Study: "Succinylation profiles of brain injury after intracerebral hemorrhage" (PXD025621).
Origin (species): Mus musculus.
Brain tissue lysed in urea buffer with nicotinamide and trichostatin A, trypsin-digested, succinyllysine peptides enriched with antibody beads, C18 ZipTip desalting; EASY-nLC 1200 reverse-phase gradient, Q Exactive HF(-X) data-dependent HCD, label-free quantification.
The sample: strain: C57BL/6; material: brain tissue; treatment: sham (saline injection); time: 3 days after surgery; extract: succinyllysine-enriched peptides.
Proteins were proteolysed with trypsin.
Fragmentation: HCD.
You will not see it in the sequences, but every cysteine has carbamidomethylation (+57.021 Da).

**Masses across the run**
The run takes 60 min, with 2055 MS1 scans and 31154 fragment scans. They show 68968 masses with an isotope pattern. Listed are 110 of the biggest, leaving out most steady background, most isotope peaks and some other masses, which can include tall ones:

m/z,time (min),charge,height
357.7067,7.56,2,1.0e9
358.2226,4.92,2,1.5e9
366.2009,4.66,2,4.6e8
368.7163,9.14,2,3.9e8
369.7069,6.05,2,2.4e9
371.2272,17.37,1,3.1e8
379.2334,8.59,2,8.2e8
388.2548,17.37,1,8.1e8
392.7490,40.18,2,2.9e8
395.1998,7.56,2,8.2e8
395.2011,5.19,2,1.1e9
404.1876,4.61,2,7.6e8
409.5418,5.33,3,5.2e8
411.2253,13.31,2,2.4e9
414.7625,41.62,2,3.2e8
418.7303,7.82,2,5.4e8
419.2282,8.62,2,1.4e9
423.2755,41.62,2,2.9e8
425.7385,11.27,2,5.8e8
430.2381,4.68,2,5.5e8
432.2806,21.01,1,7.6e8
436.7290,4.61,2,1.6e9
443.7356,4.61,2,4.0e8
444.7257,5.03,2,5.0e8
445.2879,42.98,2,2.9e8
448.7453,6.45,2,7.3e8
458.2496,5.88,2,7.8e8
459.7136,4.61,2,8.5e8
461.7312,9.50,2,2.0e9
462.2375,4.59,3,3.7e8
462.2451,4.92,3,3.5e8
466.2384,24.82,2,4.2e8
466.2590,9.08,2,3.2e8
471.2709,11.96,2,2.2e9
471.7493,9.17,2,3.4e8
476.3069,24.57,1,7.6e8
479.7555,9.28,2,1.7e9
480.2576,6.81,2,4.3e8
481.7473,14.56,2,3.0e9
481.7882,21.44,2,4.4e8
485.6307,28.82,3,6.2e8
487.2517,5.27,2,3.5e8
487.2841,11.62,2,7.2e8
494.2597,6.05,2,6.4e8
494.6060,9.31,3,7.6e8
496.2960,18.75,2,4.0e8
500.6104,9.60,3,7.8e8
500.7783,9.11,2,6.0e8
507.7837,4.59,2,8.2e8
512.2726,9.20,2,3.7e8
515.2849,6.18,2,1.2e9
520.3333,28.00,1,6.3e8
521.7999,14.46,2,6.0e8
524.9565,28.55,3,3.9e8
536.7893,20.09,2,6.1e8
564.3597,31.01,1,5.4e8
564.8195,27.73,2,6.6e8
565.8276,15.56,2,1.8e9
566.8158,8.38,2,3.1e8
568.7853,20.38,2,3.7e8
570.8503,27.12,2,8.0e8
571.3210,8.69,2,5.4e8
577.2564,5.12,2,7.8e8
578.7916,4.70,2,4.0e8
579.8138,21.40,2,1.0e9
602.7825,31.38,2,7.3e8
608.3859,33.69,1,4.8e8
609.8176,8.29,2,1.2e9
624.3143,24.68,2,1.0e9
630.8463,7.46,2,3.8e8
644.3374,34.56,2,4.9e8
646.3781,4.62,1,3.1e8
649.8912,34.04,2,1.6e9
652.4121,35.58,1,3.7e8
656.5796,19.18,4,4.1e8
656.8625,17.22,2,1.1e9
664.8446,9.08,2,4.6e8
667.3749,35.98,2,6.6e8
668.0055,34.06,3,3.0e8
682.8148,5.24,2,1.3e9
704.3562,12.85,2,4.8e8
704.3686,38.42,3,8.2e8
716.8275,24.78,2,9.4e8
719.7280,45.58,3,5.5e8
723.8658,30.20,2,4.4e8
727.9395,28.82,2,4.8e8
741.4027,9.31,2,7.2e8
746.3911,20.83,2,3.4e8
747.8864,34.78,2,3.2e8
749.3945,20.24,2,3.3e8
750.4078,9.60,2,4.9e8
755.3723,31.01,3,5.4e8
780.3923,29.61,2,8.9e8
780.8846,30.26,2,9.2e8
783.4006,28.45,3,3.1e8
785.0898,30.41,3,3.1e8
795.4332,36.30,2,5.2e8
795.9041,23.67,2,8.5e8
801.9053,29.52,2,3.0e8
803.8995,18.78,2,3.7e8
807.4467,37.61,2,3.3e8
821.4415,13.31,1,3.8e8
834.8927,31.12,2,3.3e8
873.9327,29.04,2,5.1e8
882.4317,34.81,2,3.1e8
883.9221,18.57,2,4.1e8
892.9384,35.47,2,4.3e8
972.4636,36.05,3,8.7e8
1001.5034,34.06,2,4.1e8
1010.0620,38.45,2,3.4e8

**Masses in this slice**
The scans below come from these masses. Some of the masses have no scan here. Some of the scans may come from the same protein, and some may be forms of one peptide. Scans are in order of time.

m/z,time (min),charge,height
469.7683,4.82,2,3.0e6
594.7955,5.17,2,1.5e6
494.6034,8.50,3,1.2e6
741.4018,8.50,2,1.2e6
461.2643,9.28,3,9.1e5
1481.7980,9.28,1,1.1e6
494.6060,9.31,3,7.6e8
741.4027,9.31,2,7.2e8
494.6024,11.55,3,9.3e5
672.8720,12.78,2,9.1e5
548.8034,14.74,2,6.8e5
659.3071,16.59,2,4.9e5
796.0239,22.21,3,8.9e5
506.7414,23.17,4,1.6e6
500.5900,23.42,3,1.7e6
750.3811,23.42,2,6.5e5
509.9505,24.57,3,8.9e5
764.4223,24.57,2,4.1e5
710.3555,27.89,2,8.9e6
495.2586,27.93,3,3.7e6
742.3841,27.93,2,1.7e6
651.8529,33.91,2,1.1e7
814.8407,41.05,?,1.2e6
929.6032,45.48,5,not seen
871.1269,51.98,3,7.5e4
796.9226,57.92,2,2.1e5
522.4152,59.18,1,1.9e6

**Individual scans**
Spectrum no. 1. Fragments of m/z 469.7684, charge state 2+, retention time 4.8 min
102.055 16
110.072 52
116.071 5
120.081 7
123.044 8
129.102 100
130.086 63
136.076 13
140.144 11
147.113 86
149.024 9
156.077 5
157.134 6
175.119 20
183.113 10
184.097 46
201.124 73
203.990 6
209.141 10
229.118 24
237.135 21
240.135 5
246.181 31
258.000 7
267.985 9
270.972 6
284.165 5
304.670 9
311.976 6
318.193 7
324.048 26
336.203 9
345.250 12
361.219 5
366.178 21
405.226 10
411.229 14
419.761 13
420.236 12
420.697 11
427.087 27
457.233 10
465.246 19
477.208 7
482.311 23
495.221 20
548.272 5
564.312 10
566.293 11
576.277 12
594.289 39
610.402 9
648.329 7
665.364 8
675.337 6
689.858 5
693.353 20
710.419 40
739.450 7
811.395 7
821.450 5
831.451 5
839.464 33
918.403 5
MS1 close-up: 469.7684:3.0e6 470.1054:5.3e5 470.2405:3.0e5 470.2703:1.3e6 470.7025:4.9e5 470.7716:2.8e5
Potential peptides:
- VEK(succ)HVVK (prob. 0.90)
From: ATP synthase peripheral stalk subunit b, mitochondrial (Atp5pb, Q9CQQ7)
Fragment ions:
147.11 y_1
246.18 y_2
345.25 y_3
482.31 y_4
710.42 y_5
839.46 y_6
420.24 y_6^2
229.12 b_2
457.23 b_3
594.29 b_4
693.35 b_5
129.10 y_1-H2O
130.09 y_1-NH3
821.45 y_6-H2O
411.23 y_6-H2O^2
576.28 b_4-H2O
201.12 a_2
566.29 a_4
665.36 a_5
209.14 int(HV-CO)
237.14 int(HV)
336.20 int(HVV)
366.18 int(K(succ)H)
465.25 int(K(succ)HV)
477.21 int(EK(succ)H-H2O)
495.22 int(EK(succ)H)
564.31 int(K(succ)HVV)
102.06 immonium E
110.07 immonium H

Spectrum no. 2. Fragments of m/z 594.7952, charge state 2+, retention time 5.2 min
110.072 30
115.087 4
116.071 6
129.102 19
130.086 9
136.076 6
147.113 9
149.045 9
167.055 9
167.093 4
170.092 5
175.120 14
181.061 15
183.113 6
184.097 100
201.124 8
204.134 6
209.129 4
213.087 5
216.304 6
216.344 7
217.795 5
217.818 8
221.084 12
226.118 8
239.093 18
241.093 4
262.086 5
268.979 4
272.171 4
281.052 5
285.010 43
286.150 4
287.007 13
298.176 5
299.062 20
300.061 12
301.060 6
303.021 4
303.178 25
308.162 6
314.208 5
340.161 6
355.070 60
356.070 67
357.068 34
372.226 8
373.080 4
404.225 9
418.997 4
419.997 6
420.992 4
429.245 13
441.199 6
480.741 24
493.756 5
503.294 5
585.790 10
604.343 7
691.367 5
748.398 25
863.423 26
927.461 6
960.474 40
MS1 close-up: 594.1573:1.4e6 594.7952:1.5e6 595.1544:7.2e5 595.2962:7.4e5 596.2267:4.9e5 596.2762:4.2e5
Potential peptides:
- K(succ)PDGSTVTQR (prob. 0.99)
From: Pyridoxal kinase (Pdxk, Q8K183)
Fragment ions:
175.12 y_1
303.18 y_2
404.23 y_3
503.29 y_4
604.34 y_5
748.40 y_7
863.42 y_8
960.47 y_9
480.74 y_9^2
441.20 b_3
286.15 y_2-NH3
308.16 b_2-H2O
201.12 a_1
298.18 a_2
585.79 precursor-H2O^2

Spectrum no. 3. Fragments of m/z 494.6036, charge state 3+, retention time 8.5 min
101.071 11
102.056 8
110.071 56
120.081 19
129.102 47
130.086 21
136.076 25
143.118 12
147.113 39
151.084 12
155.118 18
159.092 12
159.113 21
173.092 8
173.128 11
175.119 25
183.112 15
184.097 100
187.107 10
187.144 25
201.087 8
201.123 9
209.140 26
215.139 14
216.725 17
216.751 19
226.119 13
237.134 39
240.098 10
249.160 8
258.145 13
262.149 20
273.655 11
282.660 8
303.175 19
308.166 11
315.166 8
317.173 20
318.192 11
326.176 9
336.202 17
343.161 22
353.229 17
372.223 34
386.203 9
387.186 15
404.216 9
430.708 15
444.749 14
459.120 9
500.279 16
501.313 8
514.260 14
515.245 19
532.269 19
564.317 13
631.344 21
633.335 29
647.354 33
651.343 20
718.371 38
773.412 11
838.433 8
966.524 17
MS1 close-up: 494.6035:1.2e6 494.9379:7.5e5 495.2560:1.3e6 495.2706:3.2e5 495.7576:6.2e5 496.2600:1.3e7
Potential peptides:
- HVVK(succ)SISVQQEK (prob. 0.99)
From: ATP synthase peripheral stalk subunit b, mitochondrial (Atp5pb, Q9CQQ7)
Fragment ions:
147.11 y_1
404.22 y_3
532.27 y_4
631.34 y_5
718.37 y_6
237.13 b_2
336.20 b_3
564.32 b_4
282.66 b_4^2
651.34 b_5
326.18 b_5^2
129.10 y_1-H2O
130.09 y_1-NH3
258.15 y_2-H2O
386.20 y_3-H2O
387.19 y_3-NH3
514.26 y_4-H2O
515.25 y_4-NH3
318.19 b_3-H2O
273.66 b_4-H2O^2
633.34 b_5-H2O
317.17 b_5-H2O^2
209.14 a_2
315.17 int(SVQ)
101.07 immonium Q
102.06 immonium E
110.07 immonium H

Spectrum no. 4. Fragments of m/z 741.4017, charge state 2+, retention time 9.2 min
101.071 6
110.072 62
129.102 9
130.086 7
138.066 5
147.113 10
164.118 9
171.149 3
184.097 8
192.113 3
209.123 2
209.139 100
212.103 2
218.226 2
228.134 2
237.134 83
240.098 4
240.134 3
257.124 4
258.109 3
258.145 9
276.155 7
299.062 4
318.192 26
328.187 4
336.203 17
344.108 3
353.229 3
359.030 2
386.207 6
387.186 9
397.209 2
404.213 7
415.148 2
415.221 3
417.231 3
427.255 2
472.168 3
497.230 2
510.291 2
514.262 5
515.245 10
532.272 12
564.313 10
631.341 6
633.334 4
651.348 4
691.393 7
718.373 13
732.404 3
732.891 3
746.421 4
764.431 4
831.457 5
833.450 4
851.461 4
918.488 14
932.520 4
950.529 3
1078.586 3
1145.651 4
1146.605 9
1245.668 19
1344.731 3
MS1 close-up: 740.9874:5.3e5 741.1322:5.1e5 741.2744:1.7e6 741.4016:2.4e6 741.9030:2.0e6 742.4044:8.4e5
Same neutral mass as scan 3, in a different charge state. Shared peaks include that scan's b_3, b_4, b_5, y_1, y_3, y_4, y_5 and y_6.
Potential peptides:
- HVVK(succ)SISVQQEK (prob. 0.99)
From: ATP synthase peripheral stalk subunit b, mitochondrial (Atp5pb, Q9CQQ7)
Fragment ions:
147.11 y_1
276.16 y_2
404.21 y_3
532.27 y_4
631.34 y_5
718.37 y_6
831.46 y_7
918.49 y_8
1146.61 y_9
1245.67 y_10
1344.73 y_11
237.13 b_2
336.20 b_3
564.31 b_4
651.35 b_5
764.43 b_6
851.46 b_7
950.53 b_8
1078.59 b_9
129.10 y_1-H2O
130.09 y_1-NH3
258.15 y_2-H2O
386.21 y_3-H2O
387.19 y_3-NH3
514.26 y_4-H2O
515.25 y_4-NH3
318.19 b_3-H2O
633.33 b_5-H2O
746.42 b_6-H2O
833.45 b_7-H2O
417.23 b_7-H2O^2
932.52 b_8-H2O
209.14 a_2
732.89 precursor-NH3^2
228.13 int(VQ)
240.10 int(QE-H2O)
257.12 int(QQ)
258.11 int(QE)
328.19 int(VK(succ))
397.21 int(VK(succ)S-H2O)
415.22 int(VK(succ)S)
427.26 int(VVK(succ))
101.07 immonium Q
110.07 immonium H

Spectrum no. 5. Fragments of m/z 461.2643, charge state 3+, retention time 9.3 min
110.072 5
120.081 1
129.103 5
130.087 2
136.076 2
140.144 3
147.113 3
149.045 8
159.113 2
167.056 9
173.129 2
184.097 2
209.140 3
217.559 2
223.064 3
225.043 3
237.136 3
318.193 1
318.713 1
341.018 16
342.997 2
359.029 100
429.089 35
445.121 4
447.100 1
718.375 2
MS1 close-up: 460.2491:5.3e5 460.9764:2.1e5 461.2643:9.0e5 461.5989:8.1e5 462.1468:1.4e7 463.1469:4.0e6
Relative to scan 4, the neutral mass is about 100.02 Da lighter. Recurring here: scan 4's b_2, y_1 and y_6.
Potential peptides:
- HVVKSISVQQEK (prob. 0.90)
From: ATP synthase peripheral stalk subunit b, mitochondrial (Atp5pb, Q9CQQ7)
Fragment ions:
147.11 y_1
718.38 y_6
237.14 b_2
129.10 y_1-H2O
130.09 y_1-NH3
318.19 b_3-H2O
209.14 a_2
110.07 immonium H

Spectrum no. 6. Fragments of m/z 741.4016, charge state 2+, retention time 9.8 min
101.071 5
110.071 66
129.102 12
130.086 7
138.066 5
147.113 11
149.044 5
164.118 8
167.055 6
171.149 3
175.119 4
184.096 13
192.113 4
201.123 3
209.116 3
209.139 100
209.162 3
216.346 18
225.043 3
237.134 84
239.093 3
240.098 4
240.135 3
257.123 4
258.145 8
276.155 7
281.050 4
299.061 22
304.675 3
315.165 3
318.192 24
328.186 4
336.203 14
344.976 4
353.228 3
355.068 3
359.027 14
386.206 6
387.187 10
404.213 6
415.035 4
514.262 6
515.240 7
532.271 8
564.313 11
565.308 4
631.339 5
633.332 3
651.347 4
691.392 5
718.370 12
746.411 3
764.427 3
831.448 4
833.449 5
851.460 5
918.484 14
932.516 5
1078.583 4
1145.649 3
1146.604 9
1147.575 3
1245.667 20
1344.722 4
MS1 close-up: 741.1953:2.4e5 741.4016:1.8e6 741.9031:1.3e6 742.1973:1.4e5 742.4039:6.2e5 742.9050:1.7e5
The same precursor as scan 4. The peaks in common include that scan's y_4, y_5, y_6, y_7, y_8, y_9, y_10 and y_11.
Potential peptides:
- HVVK(succ)SISVQQEK (prob. 0.99)
From: ATP synthase peripheral stalk subunit b, mitochondrial (Atp5pb, Q9CQQ7)
Fragment ions:
147.11 y_1
276.16 y_2
404.21 y_3
532.27 y_4
631.34 y_5
718.37 y_6
831.45 y_7
918.48 y_8
1146.60 y_9
1245.67 y_10
1344.72 y_11
237.13 b_2
336.20 b_3
564.31 b_4
651.35 b_5
764.43 b_6
851.46 b_7
1078.58 b_9
129.10 y_1-H2O
130.09 y_1-NH3
258.15 y_2-H2O
386.21 y_3-H2O
387.19 y_3-NH3
514.26 y_4-H2O
515.24 y_4-NH3
318.19 b_3-H2O
633.33 b_5-H2O
746.41 b_6-H2O
833.45 b_7-H2O
932.52 b_8-H2O
209.14 a_2
201.12 int(SI)
257.12 int(QQ)
315.17 int(SVQ)
328.19 int(VK(succ))
101.07 immonium Q
110.07 immonium H

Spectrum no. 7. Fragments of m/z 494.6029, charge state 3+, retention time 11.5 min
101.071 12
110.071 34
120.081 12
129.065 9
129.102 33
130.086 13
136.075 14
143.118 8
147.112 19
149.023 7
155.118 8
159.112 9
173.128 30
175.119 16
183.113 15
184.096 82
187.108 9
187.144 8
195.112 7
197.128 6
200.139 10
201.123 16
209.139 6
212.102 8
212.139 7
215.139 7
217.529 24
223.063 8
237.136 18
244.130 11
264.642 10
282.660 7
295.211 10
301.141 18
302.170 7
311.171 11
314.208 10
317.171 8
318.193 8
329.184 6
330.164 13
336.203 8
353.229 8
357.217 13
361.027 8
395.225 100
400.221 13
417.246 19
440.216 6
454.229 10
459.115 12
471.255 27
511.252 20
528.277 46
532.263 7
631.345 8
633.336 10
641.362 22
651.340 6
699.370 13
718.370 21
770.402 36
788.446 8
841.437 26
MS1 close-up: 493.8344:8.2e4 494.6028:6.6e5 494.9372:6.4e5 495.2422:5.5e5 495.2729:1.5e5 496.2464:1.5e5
The same neutral mass as scan 6, at another charge, but 2 min later. Shared peaks include scan 6's b_2, b_3, b_5, y_1, y_4, y_5 and y_6.
Potential peptides:
- HVVK(succ)SISVQQEK (prob. 0.99)
From: ATP synthase peripheral stalk subunit b, mitochondrial (Atp5pb, Q9CQQ7)
Fragment ions:
147.11 y_1
532.26 y_4
631.35 y_5
718.37 y_6
237.14 b_2
336.20 b_3
282.66 b_4^2
651.34 b_5
129.10 y_1-H2O
130.09 y_1-NH3
318.19 b_3-H2O
633.34 b_5-H2O
317.17 b_5-H2O^2
209.14 a_2
101.07 immonium Q
110.07 immonium H

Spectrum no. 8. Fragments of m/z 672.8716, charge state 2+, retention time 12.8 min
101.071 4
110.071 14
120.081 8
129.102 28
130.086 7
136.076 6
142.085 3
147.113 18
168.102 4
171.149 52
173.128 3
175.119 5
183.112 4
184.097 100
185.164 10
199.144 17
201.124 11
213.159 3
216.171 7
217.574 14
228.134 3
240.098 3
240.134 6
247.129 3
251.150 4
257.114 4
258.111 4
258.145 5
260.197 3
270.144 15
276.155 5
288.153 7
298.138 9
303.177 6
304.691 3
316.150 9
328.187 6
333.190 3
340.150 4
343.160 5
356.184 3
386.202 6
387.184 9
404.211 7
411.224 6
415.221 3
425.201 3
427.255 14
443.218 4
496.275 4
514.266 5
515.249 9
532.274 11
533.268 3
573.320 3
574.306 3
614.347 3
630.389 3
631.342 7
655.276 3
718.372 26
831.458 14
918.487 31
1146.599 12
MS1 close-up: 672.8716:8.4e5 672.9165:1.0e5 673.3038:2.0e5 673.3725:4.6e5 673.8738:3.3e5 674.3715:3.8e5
Against scan 7, the neutral mass is about 137.06 Da lighter. The peaks in common include that scan's y_1, y_4, y_5 and y_6. Moved by the same mass: scan 7's b_3 to 199.14 (b_2 here).
Potential peptides:
- VVK(succ)SISVQQEK (prob. 0.90)
From: ATP synthase peripheral stalk subunit b, mitochondrial (Atp5pb, Q9CQQ7)
Fragment ions:
147.11 y_1
276.16 y_2
404.21 y_3
532.27 y_4
631.34 y_5
718.37 y_6
831.46 y_7
918.49 y_8
1146.60 y_9
199.14 b_2
427.26 b_3
129.10 y_1-H2O
130.09 y_1-NH3
258.15 y_2-H2O
386.20 y_3-H2O
387.18 y_3-NH3
514.27 y_4-H2O
515.25 y_4-NH3
496.28 b_4-H2O
171.15 a_2
173.13 int(SI-CO)
183.11 int(SI-H2O)
201.12 int(SI)
228.13 int(VQ)
240.10 int(QE-H2O)
258.11 int(QE)
270.14 int(SIS-H2O)
288.15 int(SIS)
298.14 int(K(succ)S-H2O)
316.15 int(K(succ)S)
328.19 int(VK(succ))
415.22 int(VK(succ)S)
101.07 immonium Q

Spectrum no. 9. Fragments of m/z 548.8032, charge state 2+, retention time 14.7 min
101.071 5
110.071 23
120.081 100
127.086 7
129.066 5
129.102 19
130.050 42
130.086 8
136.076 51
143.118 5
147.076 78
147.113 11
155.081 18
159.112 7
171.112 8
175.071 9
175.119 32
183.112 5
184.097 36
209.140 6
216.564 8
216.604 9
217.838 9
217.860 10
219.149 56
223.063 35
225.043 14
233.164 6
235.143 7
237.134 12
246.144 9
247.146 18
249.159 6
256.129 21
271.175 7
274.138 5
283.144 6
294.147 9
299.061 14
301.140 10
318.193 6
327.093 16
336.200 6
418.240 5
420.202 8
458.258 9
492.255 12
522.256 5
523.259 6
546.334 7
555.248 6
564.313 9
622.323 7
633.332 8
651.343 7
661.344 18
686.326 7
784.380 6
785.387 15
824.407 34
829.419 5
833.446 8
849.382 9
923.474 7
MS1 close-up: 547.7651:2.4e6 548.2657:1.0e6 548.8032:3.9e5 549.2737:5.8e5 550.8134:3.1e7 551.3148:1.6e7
Compared with scan 7, this peptide measures about 385.20 Da lighter. Recurring here: scan 7's b_2, b_3 and b_5. Shifted by that mass: that scan's y_5 to 246.14 (y_2 here).
Potential peptides:
- HVVK(succ)SISVQ (prob. 0.90)
From: ATP synthase peripheral stalk subunit b, mitochondrial (Atp5pb, Q9CQQ7)
Fragment ions:
147.08 y_1
246.14 y_2
237.13 b_2
336.20 b_3
564.31 b_4
651.34 b_5
129.07 y_1-H2O
130.05 y_1-NH3
318.19 b_3-H2O
633.33 b_5-H2O
833.45 b_7-H2O
209.14 a_2
101.07 immonium Q
110.07 immonium H

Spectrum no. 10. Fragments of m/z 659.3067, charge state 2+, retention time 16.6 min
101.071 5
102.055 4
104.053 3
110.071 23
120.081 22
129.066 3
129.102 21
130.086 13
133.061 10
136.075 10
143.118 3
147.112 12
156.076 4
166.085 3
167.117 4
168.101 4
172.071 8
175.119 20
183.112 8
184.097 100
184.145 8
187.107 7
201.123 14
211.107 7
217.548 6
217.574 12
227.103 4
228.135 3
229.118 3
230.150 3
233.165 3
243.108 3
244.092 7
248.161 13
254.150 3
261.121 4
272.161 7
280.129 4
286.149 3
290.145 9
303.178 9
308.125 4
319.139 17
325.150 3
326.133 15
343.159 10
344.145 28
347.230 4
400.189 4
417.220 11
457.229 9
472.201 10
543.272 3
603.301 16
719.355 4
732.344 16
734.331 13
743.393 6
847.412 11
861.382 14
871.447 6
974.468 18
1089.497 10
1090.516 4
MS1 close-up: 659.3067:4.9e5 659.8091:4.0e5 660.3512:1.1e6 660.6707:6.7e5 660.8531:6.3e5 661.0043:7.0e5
Potential peptides:
- K(succ)DLEEWNQR (prob. 0.99)
From: Clathrin light chain B (Cltb, Q6IRU5)
Fragment ions:
175.12 y_1
303.18 y_2
417.22 y_3
603.30 y_4
732.34 y_5
861.38 y_6
974.47 y_7
1089.50 y_8
344.15 b_2
457.23 b_3
286.15 y_2-NH3
400.19 y_3-NH3
326.13 b_2-H2O
201.12 a_1
101.07 immonium Q
102.06 immonium E

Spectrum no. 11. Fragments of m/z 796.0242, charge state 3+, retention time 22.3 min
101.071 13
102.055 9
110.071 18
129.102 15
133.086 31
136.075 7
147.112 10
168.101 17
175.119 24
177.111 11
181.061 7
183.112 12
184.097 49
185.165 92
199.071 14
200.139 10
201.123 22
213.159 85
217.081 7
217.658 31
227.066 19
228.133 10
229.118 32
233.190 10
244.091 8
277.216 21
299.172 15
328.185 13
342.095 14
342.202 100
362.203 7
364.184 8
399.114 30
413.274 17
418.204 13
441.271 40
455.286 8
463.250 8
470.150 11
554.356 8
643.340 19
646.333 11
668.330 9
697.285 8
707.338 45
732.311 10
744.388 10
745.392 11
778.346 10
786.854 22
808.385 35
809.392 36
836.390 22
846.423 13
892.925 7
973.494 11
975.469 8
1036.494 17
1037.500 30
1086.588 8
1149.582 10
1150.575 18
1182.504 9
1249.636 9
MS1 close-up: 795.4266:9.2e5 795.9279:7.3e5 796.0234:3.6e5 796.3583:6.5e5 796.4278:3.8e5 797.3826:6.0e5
Potential peptides:
- EDDGANIVCSVNHESLK(succ)GADR (prob. 0.90)
From: Cell adhesion molecule 3 (Cadm3, Q99N28)
Fragment ions:
175.12 y_1
418.20 y_4
846.42 y_7
975.47 y_8
786.85 y_13^2
836.39 y_14^2
892.93 y_15^2
778.35 y_13-NH3^2
227.07 b_2-H2O
342.10 b_3-H2O
399.11 b_4-H2O
470.15 b_5-H2O
697.29 b_7-H2O
102.06 a_1
217.08 a_2
110.07 immonium H

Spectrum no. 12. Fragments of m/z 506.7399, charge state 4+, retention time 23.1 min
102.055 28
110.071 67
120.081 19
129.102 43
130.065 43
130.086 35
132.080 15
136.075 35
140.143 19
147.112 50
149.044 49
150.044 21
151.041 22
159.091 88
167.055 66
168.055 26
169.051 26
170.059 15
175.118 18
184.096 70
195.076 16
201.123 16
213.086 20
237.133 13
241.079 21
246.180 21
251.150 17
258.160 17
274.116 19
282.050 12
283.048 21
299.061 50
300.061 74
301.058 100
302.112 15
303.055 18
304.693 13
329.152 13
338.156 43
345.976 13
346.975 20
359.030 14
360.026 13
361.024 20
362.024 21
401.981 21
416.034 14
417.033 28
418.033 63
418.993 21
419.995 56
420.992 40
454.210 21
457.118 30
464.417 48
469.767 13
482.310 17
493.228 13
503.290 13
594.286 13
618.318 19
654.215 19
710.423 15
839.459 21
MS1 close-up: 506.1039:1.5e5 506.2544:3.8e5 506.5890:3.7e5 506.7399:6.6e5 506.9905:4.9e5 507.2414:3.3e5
Compared with scan 1, the neutral mass is about 1085.41 Da heavier. Recurring here: scan 1's y_1, y_2, y_4, y_5 and y_6.
Potential peptides:
- EEEHM(ox)IDWVEK(succ)HVVK (prob. 0.90)
From: ATP synthase peripheral stalk subunit b, mitochondrial (Atp5pb, Q9CQQ7)
Fragment ions:
147.11 y_1
246.18 y_2
482.31 y_4
710.42 y_5
839.46 y_6
469.77 y_7^2
129.10 y_1-H2O
130.09 y_1-NH3
241.08 b_2-H2O
654.22 b_5-H2O
102.06 a_1
594.29 int(VEK(succ)H)
110.07 immonium H
159.09 immonium W

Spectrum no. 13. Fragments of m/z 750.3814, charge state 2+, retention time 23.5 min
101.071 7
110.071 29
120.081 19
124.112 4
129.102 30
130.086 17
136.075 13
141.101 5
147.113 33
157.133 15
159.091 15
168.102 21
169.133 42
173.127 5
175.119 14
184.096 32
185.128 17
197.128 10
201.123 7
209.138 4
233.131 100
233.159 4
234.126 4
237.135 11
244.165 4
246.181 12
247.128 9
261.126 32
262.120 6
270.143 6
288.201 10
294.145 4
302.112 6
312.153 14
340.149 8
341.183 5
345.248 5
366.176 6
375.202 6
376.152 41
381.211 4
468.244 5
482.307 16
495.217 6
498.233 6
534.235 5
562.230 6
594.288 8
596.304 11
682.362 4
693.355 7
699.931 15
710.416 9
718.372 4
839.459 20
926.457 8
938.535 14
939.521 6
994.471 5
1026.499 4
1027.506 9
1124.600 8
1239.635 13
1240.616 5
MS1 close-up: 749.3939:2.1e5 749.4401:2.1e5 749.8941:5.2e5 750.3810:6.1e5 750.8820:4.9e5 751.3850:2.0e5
Compared with scan 12, the neutral mass is about 524.18 Da lighter. Shared peaks include scan 12's y_1, y_2, y_4, y_5 and y_6.
Potential peptides:
- M(ox)IDWVEK(succ)HVVK (prob. 0.90)
From: ATP synthase peripheral stalk subunit b, mitochondrial (Atp5pb, Q9CQQ7)
Fragment ions:
147.11 y_1
246.18 y_2
345.25 y_3
482.31 y_4
710.42 y_5
839.46 y_6
938.54 y_7
1124.60 y_8
1239.64 y_9
261.13 b_2
376.15 b_3
562.23 b_4
129.10 y_1-H2O
130.09 y_1-NH3
197.13 b_2-CH4SO
312.15 b_3-CH4SO
498.23 b_4-CH4SO
233.13 a_2
534.24 a_4
209.14 int(HV-CO)
237.14 int(HV)
302.11 int(DW)
366.18 int(K(succ)H)
495.22 int(EK(succ)H)
594.29 int(VEK(succ)H)
110.07 immonium H
159.09 immonium W

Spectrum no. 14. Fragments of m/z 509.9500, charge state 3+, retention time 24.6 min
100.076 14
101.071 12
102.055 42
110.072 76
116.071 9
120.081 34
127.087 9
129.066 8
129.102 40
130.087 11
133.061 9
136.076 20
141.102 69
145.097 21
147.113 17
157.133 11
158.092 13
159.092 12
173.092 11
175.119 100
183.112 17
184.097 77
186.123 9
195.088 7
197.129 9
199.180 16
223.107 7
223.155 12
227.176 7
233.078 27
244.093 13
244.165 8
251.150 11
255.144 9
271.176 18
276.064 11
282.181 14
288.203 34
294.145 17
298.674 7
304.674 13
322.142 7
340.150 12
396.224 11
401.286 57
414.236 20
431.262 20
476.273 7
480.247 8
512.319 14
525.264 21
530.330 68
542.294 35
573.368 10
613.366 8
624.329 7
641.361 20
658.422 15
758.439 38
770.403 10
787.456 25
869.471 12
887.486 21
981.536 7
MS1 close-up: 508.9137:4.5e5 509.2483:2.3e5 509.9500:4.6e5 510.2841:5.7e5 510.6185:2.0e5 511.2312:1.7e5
Potential peptides:
- VVISEQNVEELLR (prob. 0.99)
From: Calicin (Ccin, Q8CDE2)
Fragment ions:
175.12 y_1
288.20 y_2
401.29 y_3
530.33 y_4
758.44 y_6
770.40 b_7
869.47 b_8
158.09 y_1-NH3
271.18 y_2-NH3
512.32 y_4-H2O
641.36 y_5-H2O
101.07 immonium Q
102.06 immonium E

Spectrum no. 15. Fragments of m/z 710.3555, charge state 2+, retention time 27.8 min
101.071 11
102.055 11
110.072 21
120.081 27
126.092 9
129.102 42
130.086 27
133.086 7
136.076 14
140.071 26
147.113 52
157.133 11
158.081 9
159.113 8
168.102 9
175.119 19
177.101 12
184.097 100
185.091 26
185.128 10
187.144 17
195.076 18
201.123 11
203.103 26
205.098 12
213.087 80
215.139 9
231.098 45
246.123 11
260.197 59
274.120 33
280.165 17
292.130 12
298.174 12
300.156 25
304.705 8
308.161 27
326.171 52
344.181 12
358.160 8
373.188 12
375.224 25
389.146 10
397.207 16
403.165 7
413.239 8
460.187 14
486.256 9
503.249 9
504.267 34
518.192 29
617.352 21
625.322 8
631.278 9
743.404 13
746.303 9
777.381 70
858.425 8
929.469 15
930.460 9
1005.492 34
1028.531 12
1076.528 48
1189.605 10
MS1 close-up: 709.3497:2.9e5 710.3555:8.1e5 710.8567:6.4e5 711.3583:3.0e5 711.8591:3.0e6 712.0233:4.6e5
Potential peptides:
- ETIAK(succ)CIEDLK (prob. 0.99)
From: ATP synthase peripheral stalk subunit b, mitochondrial (Atp5pb, Q9CQQ7)
Fragment ions:
147.11 y_1
260.20 y_2
375.22 y_3
504.27 y_4
617.35 y_5
777.38 y_6
1005.49 y_7
503.25 y_7^2
1076.53 y_8
1189.61 y_9
231.10 b_2
344.18 b_3
129.10 y_1-H2O
130.09 y_1-NH3
486.26 y_4-H2O
213.09 b_2-H2O
326.17 b_3-H2O
397.21 b_4-H2O
625.32 b_5-H2O
102.06 a_1
203.10 a_2
157.13 int(IA-CO)
185.13 int(IA)
187.14 int(TI-CO)
215.14 int(TI)
274.12 int(CI)
300.16 int(AK(succ))
358.16 int(IED)
389.15 int(K(succ)C)
403.17 int(CIE)
413.24 int(IAK(succ))
460.19 int(AK(succ)C)
518.19 int(CIED)
631.28 int(K(succ)CIE)

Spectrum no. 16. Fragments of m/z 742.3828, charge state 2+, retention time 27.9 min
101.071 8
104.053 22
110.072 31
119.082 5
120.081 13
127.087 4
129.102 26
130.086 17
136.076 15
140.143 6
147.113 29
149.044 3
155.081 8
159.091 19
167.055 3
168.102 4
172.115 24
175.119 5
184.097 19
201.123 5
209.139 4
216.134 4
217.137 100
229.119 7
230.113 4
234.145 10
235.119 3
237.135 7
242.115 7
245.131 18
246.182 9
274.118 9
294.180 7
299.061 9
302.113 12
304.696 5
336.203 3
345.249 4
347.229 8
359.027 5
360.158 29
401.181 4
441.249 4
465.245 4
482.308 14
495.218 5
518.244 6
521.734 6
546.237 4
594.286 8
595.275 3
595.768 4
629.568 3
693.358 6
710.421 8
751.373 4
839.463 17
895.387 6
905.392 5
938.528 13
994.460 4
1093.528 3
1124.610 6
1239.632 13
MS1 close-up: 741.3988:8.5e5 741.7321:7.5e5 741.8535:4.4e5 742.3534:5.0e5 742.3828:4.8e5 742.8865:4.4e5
Relative to scan 13, this peptide measures about 16.00 Da lighter. The peaks in common include that scan's y_2, y_3, y_4, y_5, y_6, y_7, y_8 and y_9. Moved by the same mass: scan 13's b_2 to 245.13, b_3 to 360.16, b_4 to 546.24.
Potential peptides:
- MIDWVEK(succ)HVVK (prob. 0.90)
From: ATP synthase peripheral stalk subunit b, mitochondrial (Atp5pb, Q9CQQ7)
Fragment ions:
147.11 y_1
246.18 y_2
345.25 y_3
482.31 y_4
710.42 y_5
839.46 y_6
938.53 y_7
1124.61 y_8
1239.63 y_9
245.13 b_2
360.16 b_3
546.24 b_4
129.10 y_1-H2O
130.09 y_1-NH3
217.14 a_2
518.24 a_4
201.12 int(ID-CO)
209.14 int(HV-CO)
229.12 int(ID)
237.14 int(HV)
274.12 int(DW-CO)
302.11 int(DW)
336.20 int(HVV)
401.18 int(DWV)
465.25 int(K(succ)HV)
495.22 int(EK(succ)H)
594.29 int(VEK(succ)H)
104.05 immonium M
110.07 immonium H
159.09 immonium W

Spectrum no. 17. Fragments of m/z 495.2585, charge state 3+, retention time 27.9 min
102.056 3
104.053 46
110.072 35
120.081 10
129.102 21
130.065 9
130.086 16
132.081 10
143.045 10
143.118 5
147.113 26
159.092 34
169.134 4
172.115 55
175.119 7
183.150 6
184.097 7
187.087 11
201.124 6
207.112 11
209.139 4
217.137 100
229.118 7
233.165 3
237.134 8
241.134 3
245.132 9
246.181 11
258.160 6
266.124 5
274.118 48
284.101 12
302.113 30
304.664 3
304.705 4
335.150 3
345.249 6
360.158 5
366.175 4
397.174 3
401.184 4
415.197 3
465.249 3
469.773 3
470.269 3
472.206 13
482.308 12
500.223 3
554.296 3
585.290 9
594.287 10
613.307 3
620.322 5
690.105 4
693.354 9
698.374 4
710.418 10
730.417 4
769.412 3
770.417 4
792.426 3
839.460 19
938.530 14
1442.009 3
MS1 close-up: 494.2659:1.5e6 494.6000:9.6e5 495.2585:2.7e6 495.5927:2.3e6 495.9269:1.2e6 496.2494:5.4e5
The same neutral mass as scan 16, in a different charge state and at about the same time. The peaks in common include scan 16's b_3, y_1, y_2, y_3, y_4, y_5, y_6 and y_7.
Potential peptides:
- MIDWVEK(succ)HVVK (prob. 0.90)
From: ATP synthase peripheral stalk subunit b, mitochondrial (Atp5pb, Q9CQQ7)
Fragment ions:
147.11 y_1
246.18 y_2
345.25 y_3
482.31 y_4
710.42 y_5
839.46 y_6
938.53 y_7
469.77 y_7^2
620.32 y_9^2
245.13 b_2
360.16 b_3
129.10 y_1-H2O
130.09 y_1-NH3
554.30 y_8-NH3^2
217.14 a_2
201.12 int(ID-CO)
209.14 int(HV-CO)
229.12 int(ID)
237.13 int(HV)
274.12 int(DW-CO)
302.11 int(DW)
366.18 int(K(succ)H)
401.18 int(DWV)
415.20 int(IDW)
465.25 int(K(succ)HV)
594.29 int(VEK(succ)H)
102.06 immonium E
104.05 immonium M
110.07 immonium H
159.09 immonium W

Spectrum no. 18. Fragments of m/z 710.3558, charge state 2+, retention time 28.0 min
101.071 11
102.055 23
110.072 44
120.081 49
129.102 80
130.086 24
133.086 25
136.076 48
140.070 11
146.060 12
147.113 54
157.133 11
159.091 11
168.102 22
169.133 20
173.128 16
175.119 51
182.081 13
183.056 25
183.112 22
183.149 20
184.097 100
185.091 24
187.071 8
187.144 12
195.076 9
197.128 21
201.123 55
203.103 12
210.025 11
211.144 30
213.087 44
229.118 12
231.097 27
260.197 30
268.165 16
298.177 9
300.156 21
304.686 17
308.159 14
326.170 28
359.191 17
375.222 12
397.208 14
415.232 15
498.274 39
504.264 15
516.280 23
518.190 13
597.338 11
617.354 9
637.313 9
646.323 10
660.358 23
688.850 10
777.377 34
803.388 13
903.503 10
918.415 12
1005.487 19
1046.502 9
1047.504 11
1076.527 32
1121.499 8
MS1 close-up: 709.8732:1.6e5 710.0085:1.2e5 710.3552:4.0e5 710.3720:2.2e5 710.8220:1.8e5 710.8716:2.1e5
Same precursor as scan 15 and at about the same time. The peaks in common include scan 15's y_1, y_2, y_3, y_4, y_5, y_6, y_7 and y_8.
Potential peptides:
- ETIAK(succ)CIEDLK (prob. 0.99)
From: ATP synthase peripheral stalk subunit b, mitochondrial (Atp5pb, Q9CQQ7)
Fragment ions:
147.11 y_1
260.20 y_2
375.22 y_3
504.26 y_4
617.35 y_5
777.38 y_6
1005.49 y_7
1076.53 y_8
231.10 b_2
637.31 b_10^2
129.10 y_1-H2O
130.09 y_1-NH3
213.09 b_2-H2O
326.17 b_3-H2O
397.21 b_4-H2O
102.06 a_1
203.10 a_2
518.19 int(CIED)

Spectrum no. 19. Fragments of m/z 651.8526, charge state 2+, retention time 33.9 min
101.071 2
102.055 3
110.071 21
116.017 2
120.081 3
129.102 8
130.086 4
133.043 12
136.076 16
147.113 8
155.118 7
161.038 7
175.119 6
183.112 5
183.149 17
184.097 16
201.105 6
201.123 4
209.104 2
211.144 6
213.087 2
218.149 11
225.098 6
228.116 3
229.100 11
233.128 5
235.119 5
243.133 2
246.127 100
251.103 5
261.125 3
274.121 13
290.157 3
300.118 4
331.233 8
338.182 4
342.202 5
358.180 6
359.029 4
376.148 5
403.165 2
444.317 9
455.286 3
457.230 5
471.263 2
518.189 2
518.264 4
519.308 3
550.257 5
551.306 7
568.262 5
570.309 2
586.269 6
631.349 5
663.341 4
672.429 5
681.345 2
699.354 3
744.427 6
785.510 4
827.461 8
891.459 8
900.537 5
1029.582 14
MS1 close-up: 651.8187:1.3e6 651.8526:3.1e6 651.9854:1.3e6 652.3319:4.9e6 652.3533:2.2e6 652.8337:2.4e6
Potential peptides:
- CIEDLK(succ)LLAK (prob. 0.99)
From: ATP synthase peripheral stalk subunit b, mitochondrial (Atp5pb, Q9CQQ7)
Fragment ions:
147.11 y_1
218.15 y_2
331.23 y_3
444.32 y_4
672.43 y_5
785.51 y_6
900.54 y_7
1029.58 y_8
274.12 b_2
403.17 b_3
518.19 b_4
129.10 y_1-H2O
130.09 y_1-NH3
201.12 y_2-NH3
133.04 a_1
246.13 a_2
243.13 int(IE)
342.20 int(LK(succ))
455.29 int(LK(succ)L)
457.23 int(DLK(succ))
570.31 int(DLK(succ)L)
586.27 int(EDLK(succ))
102.06 immonium E

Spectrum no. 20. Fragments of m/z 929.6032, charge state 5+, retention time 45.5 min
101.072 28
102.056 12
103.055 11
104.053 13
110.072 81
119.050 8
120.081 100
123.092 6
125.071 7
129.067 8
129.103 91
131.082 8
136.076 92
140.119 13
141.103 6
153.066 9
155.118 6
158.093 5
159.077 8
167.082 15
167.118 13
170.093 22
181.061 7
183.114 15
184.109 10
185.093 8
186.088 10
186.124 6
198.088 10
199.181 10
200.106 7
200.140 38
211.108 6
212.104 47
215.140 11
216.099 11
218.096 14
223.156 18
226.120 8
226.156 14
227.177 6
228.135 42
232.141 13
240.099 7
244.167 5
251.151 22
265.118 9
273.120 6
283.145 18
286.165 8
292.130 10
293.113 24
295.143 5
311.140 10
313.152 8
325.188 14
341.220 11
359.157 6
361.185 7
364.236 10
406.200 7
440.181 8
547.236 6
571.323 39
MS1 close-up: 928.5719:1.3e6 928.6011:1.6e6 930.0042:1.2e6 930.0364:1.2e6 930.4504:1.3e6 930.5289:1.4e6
Potential peptides: no reliable match

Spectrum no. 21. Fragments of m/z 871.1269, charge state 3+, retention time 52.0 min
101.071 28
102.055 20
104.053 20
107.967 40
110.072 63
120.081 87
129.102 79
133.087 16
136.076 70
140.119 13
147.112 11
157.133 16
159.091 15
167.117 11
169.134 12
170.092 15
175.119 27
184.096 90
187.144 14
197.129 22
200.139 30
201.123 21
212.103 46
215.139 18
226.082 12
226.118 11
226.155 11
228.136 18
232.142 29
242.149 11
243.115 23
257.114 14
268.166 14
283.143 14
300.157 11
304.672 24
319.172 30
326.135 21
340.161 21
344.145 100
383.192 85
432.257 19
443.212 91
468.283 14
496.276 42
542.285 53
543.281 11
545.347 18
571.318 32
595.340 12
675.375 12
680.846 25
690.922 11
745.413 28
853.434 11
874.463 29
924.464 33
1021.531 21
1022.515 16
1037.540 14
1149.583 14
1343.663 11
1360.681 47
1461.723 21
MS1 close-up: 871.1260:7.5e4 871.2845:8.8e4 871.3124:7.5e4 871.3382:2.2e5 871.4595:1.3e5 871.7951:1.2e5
Potential peptides:
- DK(succ)VVPVADIITPNQFEAELLSGR (prob. 0.99)
From: Pyridoxal kinase (Pdxk, Q8K183)
Fragment ions:
175.12 y_1
232.14 y_2
319.17 y_3
432.26 y_4
545.35 y_5
745.41 y_7
874.46 y_8
1021.53 y_9
1149.58 y_10
1360.68 y_12
680.85 y_12^2
1461.72 y_13
344.15 b_2
443.21 b_3
542.29 b_4
924.46 b_8
1037.54 b_9
1343.66 y_12-NH3
326.14 b_2-H2O
268.17 int(PVA)
300.16 int(ADI)
340.16 int(PNQ)
383.19 int(PVAD)
496.28 int(PVADI)
101.07 immonium Q
102.06 immonium E
120.08 immonium F

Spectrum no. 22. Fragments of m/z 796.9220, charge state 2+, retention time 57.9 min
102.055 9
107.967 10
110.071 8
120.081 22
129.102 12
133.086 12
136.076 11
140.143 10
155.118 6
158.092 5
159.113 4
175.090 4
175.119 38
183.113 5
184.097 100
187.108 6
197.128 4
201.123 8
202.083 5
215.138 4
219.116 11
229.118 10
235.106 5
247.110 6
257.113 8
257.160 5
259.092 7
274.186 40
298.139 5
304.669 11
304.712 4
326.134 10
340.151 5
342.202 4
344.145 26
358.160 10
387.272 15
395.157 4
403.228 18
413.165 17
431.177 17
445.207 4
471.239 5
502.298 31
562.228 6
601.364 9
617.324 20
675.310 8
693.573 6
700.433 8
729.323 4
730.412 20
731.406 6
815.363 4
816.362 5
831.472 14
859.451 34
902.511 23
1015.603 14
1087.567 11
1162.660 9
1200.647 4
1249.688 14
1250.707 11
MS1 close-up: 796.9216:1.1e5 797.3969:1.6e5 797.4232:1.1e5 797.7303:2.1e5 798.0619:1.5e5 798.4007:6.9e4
Potential peptides:
- DK(succ)SFLAMVVDIVR (prob. 0.99)
From: Pyridoxal kinase (Pdxk, Q8K183)
Fragment ions:
175.12 y_1
274.19 y_2
387.27 y_3
502.30 y_4
601.36 y_5
700.43 y_6
831.47 y_7
902.51 y_8
1015.60 y_9
1162.66 y_10
1249.69 y_11
344.15 b_2
431.18 b_3
158.09 y_1-NH3
257.16 y_2-NH3
342.20 y_6-NH3^2
326.13 b_2-H2O
413.17 b_3-H2O
201.12 int(DI-CO)
229.12 int(DI)
235.11 int(SF)
120.08 immonium F

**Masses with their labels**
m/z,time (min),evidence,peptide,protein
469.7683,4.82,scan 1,VEK(succ)HVVK,Atp5pb
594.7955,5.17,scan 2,K(succ)PDGSTVTQR,Pdxk
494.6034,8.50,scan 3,HVVK(succ)SISVQQEK,Atp5pb
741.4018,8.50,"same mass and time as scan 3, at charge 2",HVVK(succ)SISVQQEK,Atp5pb
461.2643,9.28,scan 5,HVVKSISVQQEK,Atp5pb
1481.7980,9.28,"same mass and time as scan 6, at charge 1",HVVK(succ)SISVQQEK,Atp5pb
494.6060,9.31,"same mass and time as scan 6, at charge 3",HVVK(succ)SISVQQEK,Atp5pb
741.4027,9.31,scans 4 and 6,HVVK(succ)SISVQQEK,Atp5pb
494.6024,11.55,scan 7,HVVK(succ)SISVQQEK,Atp5pb
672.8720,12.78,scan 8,VVK(succ)SISVQQEK,Atp5pb
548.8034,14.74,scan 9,HVVK(succ)SISVQ,Atp5pb
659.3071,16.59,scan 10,K(succ)DLEEWNQR,Cltb
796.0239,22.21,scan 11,EDDGANIVCSVNHESLK(succ)GADR,Cadm3
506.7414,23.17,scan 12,EEEHM(ox)IDWVEK(succ)HVVK,Atp5pb
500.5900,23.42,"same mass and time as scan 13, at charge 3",M(ox)IDWVEK(succ)HVVK,Atp5pb
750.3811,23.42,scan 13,M(ox)IDWVEK(succ)HVVK,Atp5pb
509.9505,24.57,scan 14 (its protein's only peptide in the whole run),VVISEQNVEELLR,Ccin (rests on one peptide)
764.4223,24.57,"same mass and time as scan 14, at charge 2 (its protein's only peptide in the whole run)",VVISEQNVEELLR,Ccin (rests on one peptide)
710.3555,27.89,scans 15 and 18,ETIAK(succ)CIEDLK,Atp5pb
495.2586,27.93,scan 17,MIDWVEK(succ)HVVK,Atp5pb
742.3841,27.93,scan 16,MIDWVEK(succ)HVVK,Atp5pb
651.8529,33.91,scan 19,CIEDLK(succ)LLAK,Atp5pb
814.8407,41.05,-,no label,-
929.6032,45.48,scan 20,no label,-
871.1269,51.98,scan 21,DK(succ)VVPVADIITPNQFEAELLSGR,Pdxk
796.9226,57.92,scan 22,DK(succ)SFLAMVVDIVR,Pdxk
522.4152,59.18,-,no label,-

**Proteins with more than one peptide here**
- Scans 1, 3, 4, 5, 6, 7, 8, 9, 12, 13, 15, 16, 17, 18 and 19: 8 peptides of ATP synthase peripheral stalk subunit b, mitochondrial (Atp5pb, Q9CQQ7). These scans cover residues 211-248 of its 256 residues.
- Scans 2, 21 and 22: 3 peptides of Pyridoxal kinase (Pdxk, Q8K183). These scans cover residues 87-99, 138-160 and 209-218 of its 312 residues.